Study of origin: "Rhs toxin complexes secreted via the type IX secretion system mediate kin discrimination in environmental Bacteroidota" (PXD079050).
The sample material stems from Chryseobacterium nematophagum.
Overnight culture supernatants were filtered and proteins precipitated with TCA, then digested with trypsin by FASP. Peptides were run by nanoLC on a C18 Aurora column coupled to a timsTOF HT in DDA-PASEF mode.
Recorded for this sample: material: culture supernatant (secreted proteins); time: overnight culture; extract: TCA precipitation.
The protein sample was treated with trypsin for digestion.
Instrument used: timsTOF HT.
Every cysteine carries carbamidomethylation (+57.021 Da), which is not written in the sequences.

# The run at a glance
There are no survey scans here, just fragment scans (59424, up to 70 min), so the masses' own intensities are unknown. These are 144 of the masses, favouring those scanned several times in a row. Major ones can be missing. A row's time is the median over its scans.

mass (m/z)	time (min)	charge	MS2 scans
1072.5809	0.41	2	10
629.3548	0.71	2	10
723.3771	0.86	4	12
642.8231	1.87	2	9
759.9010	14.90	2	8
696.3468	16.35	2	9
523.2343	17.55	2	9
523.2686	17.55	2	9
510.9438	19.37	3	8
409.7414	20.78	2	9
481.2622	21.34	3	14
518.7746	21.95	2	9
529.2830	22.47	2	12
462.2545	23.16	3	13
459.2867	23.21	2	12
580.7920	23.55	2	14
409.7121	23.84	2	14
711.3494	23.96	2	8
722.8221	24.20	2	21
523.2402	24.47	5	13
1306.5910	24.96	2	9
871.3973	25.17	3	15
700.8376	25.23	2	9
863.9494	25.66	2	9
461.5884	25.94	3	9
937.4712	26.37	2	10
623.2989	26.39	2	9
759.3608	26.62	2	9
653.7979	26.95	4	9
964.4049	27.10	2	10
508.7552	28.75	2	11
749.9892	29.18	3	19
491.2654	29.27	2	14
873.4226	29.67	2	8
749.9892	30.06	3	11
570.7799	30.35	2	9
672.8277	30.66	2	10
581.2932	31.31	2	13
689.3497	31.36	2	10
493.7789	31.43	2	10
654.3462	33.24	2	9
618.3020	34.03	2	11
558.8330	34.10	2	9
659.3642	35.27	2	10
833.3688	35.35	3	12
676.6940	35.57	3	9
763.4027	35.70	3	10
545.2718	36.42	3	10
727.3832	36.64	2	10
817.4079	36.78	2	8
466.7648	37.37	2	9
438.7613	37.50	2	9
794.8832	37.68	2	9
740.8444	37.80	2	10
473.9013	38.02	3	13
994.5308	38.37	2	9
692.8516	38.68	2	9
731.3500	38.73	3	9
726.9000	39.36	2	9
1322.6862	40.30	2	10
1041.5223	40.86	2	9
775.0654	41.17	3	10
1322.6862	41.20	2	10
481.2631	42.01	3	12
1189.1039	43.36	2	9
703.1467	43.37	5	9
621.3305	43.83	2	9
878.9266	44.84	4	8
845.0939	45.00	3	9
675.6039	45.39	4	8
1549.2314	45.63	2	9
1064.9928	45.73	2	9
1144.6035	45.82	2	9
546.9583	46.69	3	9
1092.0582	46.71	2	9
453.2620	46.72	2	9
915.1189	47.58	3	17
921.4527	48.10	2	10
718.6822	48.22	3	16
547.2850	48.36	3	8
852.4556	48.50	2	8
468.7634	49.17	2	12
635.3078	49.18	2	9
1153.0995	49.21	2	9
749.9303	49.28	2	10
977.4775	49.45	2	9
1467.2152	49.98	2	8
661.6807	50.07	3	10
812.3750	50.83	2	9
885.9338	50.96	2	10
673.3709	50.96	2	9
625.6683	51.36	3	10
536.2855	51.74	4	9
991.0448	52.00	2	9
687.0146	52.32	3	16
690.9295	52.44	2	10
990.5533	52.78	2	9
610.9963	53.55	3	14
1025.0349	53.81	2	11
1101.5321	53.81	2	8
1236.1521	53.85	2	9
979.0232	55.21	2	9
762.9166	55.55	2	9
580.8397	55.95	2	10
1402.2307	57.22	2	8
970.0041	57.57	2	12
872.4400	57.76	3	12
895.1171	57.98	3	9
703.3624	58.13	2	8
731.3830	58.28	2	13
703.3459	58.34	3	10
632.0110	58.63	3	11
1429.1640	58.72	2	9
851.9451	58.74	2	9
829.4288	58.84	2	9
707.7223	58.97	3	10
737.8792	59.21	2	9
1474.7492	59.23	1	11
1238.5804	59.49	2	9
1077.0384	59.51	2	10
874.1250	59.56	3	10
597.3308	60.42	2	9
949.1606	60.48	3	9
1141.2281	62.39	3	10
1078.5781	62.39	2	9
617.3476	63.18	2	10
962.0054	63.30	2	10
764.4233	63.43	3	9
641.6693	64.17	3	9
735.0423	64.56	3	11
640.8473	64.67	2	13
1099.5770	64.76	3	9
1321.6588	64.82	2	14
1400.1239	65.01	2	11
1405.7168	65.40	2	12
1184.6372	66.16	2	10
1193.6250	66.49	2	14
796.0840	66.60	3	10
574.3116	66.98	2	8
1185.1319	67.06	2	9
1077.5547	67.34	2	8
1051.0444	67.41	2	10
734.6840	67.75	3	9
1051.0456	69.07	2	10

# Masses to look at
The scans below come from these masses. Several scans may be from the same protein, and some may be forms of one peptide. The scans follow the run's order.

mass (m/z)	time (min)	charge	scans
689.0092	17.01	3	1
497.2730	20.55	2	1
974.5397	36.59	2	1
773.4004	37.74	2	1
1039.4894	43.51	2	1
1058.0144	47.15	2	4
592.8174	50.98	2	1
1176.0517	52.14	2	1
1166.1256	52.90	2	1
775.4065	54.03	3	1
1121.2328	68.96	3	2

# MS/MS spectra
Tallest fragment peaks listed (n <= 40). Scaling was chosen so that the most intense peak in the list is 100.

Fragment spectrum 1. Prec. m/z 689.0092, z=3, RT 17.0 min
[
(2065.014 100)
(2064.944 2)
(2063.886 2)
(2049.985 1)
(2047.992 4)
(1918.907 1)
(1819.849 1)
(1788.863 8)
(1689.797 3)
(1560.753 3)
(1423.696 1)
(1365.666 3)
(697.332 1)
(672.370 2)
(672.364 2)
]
Marked peaks: 672.370 y6, 697.332 b12(2+), 1423.696 y13, 1560.753 y14, 1689.797 y15, 1788.863 y16, 1819.849 b16, 1918.907 b17, 2065.014 prec
Top hit: YIVEHEKGGENHPNSQVK [high, 90%]

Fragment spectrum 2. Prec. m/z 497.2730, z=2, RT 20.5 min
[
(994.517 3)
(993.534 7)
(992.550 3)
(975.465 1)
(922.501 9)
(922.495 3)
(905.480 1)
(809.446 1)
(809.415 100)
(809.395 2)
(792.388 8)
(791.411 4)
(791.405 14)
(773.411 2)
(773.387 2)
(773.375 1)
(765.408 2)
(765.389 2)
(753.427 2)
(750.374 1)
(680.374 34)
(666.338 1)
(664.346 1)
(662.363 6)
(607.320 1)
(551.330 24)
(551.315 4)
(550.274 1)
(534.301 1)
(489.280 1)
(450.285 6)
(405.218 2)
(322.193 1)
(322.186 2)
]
Marked peaks: 322.186 y2, 405.218 y6(2+), 450.285 y3, 534.301 y4-NH3, 551.330 y4, 662.363 y5-H2O, 680.374 y5, 791.405 y6-H2O, 792.388 y6-NH3, 809.415 y6, 905.480 y7-NH3, 922.501 y7, 993.534 prec
Top hit: AIEQ(deam)TKFR [very high, 99%]

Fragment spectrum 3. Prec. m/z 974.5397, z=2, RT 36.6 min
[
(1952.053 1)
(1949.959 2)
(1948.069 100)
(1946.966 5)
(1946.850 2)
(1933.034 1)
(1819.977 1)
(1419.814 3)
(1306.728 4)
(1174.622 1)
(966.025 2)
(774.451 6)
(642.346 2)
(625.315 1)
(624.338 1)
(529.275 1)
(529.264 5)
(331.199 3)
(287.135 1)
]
Marked peaks: 287.135 b3, 331.199 y3, 529.264 b5, 624.338 b6-H2O, 625.315 b6-NH3, 642.346 b6, 774.451 y7, 966.025 prec-NH3(2+), 1174.622 b11, 1306.728 y12, 1419.814 y13, 1948.069 prec
Top hit: NTAIEIPAHNIPAFKPSK [high, 90%]

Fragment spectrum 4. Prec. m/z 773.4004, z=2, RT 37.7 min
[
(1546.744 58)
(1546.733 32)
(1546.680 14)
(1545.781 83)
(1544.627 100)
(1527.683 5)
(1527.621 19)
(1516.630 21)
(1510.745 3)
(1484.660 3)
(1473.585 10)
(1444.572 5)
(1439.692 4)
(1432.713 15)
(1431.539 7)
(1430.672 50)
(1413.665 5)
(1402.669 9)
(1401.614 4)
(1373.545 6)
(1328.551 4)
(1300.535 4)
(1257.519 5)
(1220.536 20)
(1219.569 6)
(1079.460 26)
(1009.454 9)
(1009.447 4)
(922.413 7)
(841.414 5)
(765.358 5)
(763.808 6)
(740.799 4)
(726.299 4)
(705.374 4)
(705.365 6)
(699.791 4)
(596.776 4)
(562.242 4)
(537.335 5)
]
Marked peaks: 537.335 b5, 705.365 y7, 841.414 b8, 922.413 y9, 1009.454 y10, 1219.569 y12-NH3, 1432.713 y14, 1545.781 prec
Top hit: IPVNISGCPGGFTAR [high, 90%]

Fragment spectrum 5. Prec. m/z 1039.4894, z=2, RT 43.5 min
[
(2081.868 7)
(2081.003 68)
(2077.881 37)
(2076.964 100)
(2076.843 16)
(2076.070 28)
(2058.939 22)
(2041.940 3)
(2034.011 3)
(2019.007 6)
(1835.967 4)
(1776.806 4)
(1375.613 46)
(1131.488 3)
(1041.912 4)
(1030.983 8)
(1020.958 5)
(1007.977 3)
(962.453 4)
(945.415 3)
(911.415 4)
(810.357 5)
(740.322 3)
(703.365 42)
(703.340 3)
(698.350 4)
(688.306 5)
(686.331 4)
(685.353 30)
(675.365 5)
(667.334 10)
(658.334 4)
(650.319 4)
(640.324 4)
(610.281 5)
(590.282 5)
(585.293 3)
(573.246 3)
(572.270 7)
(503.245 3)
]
Marked peaks: 572.270 b6-H2O, 573.246 b6-NH3, 590.282 b6, 610.281 y5, 675.365 a7, 685.353 b7-H2O, 686.331 b7-NH3, 688.306 y12(2+), 703.365 b7, 810.357 y7, 911.415 y8, 1030.983 prec-NH3(2+), 1131.488 y10, 1375.613 y12, 1776.806 y16
Top hit: TVTSSNIPFGYTAEGCFAR [high, 90%]

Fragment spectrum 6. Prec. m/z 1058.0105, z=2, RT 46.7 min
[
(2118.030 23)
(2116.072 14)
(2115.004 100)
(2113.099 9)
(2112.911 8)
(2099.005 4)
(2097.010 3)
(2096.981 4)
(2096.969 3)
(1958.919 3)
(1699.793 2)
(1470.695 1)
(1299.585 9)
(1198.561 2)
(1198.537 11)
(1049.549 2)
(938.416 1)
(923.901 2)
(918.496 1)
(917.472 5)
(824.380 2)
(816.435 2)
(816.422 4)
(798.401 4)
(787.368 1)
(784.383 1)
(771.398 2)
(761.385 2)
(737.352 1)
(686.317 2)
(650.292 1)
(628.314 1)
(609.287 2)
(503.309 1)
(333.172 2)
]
Marked peaks: 333.172 y3, 609.287 y5, 628.314 b6-H2O, 650.292 y12(2+), 686.317 b7-NH3, 737.352 y7, 798.401 b8-H2O, 816.422 b8, 824.380 y8, 917.472 b9, 938.416 y9, 1198.537 y11, 1299.585 y12, 1958.919 y18, 2115.004 prec
Top hit: GVLFNDGITPYNSGAEFGEK [high, 90%]

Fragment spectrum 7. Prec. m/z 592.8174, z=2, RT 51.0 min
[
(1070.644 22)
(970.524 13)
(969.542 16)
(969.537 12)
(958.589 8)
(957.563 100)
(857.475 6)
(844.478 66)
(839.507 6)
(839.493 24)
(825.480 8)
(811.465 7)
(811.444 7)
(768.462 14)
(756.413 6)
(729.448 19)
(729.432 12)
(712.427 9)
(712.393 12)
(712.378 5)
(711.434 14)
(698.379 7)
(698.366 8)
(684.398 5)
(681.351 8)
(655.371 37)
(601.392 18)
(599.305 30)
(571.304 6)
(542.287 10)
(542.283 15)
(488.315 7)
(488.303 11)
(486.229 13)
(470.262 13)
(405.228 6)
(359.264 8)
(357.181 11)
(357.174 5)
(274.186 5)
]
Marked peaks: 274.186 y2, 405.228 y3, 542.287 y4, 655.371 y5, 768.462 y6, 839.493 y7, 970.524 y8
Top hit: DVMAILHMVR [very high, 99%]
Further peaks fit a co-eluting peptide: LLLDQIELVK/2 at m/z 592.37, with 359.264 y3, 601.392 y5, 729.448 y6, 844.478 y7, 957.563 y8, 1070.644 y9

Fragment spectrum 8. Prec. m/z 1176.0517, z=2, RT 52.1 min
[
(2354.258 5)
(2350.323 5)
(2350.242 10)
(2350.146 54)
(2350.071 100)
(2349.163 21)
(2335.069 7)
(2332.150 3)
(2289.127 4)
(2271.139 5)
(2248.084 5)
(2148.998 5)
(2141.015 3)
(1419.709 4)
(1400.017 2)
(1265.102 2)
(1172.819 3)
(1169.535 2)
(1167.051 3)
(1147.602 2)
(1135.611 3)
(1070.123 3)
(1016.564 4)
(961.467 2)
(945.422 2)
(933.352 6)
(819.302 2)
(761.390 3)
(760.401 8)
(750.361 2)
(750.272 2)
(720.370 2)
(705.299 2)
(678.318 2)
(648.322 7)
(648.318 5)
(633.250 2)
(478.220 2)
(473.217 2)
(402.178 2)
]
Marked peaks: 402.178 b4, 473.217 b5, 478.220 y4, 633.250 b6, 648.322 y6, 761.390 y7, 819.302 b8, 933.352 b9, 1016.564 y10, 1147.602 y11, 1167.051 prec-H2O(2+), 2148.998 y21
Top hit: AMQAACDANPSSMAAILGLDDTK [high, 90%]

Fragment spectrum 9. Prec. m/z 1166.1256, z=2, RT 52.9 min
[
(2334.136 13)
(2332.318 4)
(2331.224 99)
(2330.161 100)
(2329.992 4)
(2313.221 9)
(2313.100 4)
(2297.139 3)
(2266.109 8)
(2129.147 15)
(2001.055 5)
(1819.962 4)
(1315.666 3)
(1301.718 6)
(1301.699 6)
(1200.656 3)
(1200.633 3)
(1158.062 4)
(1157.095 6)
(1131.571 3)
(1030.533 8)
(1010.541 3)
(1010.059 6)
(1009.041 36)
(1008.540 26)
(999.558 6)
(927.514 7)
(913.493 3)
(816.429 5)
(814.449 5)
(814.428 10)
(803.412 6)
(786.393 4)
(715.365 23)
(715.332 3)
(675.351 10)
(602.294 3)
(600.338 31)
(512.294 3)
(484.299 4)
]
Marked peaks: 484.299 a5, 512.294 b5, 600.338 y5, 602.294 PVYQN internal, 675.351 b6, 715.365 y6, 786.393 b7-NH3, 803.412 b7, 814.428 y7, 927.514 y8, 1008.540 y18(2+), 1009.041 y18(2+)+i, 1030.533 b9, 1131.571 b10, 1157.095 prec-H2O(2+), 1200.656 y11, 1301.699 y12, 1315.666 b12-H2O, 1819.962 y16, 2129.147 y19, 2331.224 prec
Top hit: AMIPVYQNITTTAIVDPDQIK [very high, 99%]

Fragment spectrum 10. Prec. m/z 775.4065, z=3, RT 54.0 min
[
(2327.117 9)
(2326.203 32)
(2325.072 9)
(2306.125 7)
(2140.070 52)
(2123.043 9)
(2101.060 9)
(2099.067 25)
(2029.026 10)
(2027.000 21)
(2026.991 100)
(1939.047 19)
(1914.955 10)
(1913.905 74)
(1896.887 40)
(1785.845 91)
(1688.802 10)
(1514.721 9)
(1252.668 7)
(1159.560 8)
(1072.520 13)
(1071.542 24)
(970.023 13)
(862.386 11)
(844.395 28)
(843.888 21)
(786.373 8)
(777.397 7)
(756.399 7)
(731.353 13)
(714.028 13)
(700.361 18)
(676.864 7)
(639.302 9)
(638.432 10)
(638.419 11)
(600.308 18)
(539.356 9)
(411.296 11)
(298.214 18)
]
Marked peaks: 298.214 b3, 411.296 b4, 539.356 b5, 600.308 y5, 638.419 b6, 714.028 y19(3+), 731.353 y6, 786.373 y14(2+), 843.888 y15(2+), 844.395 y7-H2O, 862.386 y7, 1072.520 y9, 1159.560 y10, 1252.668 b12, 1514.721 y13, 1785.845 y16, 1896.887 y17-NH3, 1913.905 y17, 2026.991 y18, 2123.043 y19-NH3, 2140.070 y19
Top hit: ALLLQVN(deam)GAFHSPLMMPAQER [very high, 99%]

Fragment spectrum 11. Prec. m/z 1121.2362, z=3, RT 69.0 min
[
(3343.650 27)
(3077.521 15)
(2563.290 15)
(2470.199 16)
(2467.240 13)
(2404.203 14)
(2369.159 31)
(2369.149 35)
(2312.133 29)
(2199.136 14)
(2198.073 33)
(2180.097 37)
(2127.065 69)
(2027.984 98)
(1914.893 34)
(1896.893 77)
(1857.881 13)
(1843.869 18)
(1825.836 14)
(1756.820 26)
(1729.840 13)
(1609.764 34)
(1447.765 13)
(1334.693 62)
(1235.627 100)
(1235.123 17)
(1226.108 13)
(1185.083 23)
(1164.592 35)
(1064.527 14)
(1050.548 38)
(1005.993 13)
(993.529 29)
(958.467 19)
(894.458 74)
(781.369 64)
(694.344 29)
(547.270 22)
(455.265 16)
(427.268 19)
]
Marked peaks: 427.268 a5, 455.265 b5, 547.270 y5, 694.344 y6, 781.369 y7, 894.458 y8, 958.467 b10, 993.529 y9, 1005.993 b21-NH3(2+), 1050.548 y10, 1064.527 y32(3+), 1164.592 y11, 1185.083 b25(2+), 1226.108 b26-NH3(2+), 1235.627 y12, 1334.693 y13, 1447.765 y14, 1609.764 b17, 1756.820 b18, 1825.836 b19-H2O, 1843.869 b19, 1896.893 b20-H2O, 1914.893 b20, 2027.984 b21, 2127.065 b22, 2180.097 b23-H2O, 2198.073 b23, 2312.133 b24, 2369.159 b25, 2404.203 y24, 2563.290 b27-H2O, 3077.521 y31
Top hit: AVNGLGAEM(ox)VAGHSLGEFSALVANGVLSFDDGLK [high, 90%]

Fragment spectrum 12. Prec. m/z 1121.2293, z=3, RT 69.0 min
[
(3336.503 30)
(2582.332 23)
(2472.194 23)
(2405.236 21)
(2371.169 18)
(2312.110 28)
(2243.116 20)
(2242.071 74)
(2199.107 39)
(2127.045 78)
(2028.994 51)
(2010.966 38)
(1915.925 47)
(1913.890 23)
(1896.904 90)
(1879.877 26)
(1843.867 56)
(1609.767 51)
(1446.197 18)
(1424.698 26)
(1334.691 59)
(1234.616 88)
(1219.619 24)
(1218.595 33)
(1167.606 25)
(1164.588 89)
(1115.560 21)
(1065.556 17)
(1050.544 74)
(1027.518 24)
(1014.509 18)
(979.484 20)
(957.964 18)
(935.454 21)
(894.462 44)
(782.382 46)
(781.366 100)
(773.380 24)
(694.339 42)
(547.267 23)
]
Same precursor as scan 11 and at about the same time. Recurring here: scan 11's b24, y5, y6, y7, y8, y10, y11 and y13.
Marked peaks: 547.267 y5, 694.339 y6, 781.366 y7, 894.462 y8, 957.964 b20(2+), 1014.509 b21(2+), 1050.544 y10, 1115.560 prec-NH3(3+), 1164.588 y11, 1218.595 y12-NH3, 1234.616 b26(2+), 1334.691 y13, 1609.767 b17, 1843.867 b19, 1896.904 b20-H2O, 2010.966 b21-NH3, 2127.045 b22, 2312.110 b24
Top hit: AVNGLGAEM(ox)VAGHSLGEFSALVANGVLSFDDGLK [high, 90%]

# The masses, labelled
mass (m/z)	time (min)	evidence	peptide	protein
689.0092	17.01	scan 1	YIVEHEKGGENHPNSQVK	Gfo/Idh/MocA family oxidoreductase (A0A3M7LC60)
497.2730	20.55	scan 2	AIEQ(deam)TKFR	fabD
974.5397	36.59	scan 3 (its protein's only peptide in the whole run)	NTAIEIPAHNIPAFKPSK	Integration host factor subunit beta (A0A3M7THV8) (rests on one peptide)
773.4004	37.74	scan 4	IPVNISGCPGGFTAR	Protein glutaminase domain-containing protein (A0A3M7LB02)
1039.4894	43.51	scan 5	TVTSSNIPFGYTAEGCFAR	Protein glutaminase domain-containing protein (A0A3M7LB02)
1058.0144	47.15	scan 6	GVLFNDGITPYNSGAEFGEK	Gfo/Idh/MocA family oxidoreductase (A0A3M7LC60)
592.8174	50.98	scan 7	DVMAILHMVR	Gfo/Idh/MocA family oxidoreductase (A0A3M7LC60)
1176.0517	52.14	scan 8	AMQAACDANPSSMAAILGLDDTK	fabD
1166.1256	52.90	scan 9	AMIPVYQNITTTAIVDPDQIK	fabD
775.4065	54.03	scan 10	ALLLQVN(deam)GAFHSPLMMPAQER	fabD
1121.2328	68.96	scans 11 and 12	AVNGLGAEM(ox)VAGHSLGEFSALVANGVLSFDDGLK	fabD

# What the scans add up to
- Scans 1, 6 and 7: 3 peptides of Gfo/Idh/MocA family oxidoreductase (D1632_08420, A0A3M7LC60). These scans cover residues 173-182, 202-221 and 277-294 of its 462 residues.
- Scans 2, 8, 9, 10, 11 and 12: 5 peptides of Malonyl CoA-acyl carrier protein transacylase (fabD, A0A3M7LG60). These scans cover residues 74-107, 115-137, 184-204, 208-215 and 217-237 of its 291 residues.
- Scans 4 and 5: 2 peptides of Protein glutaminase domain-containing protein (D1632_06080, A0A3M7LB02). These scans cover residues 62-80 and 202-216 of its 216 residues.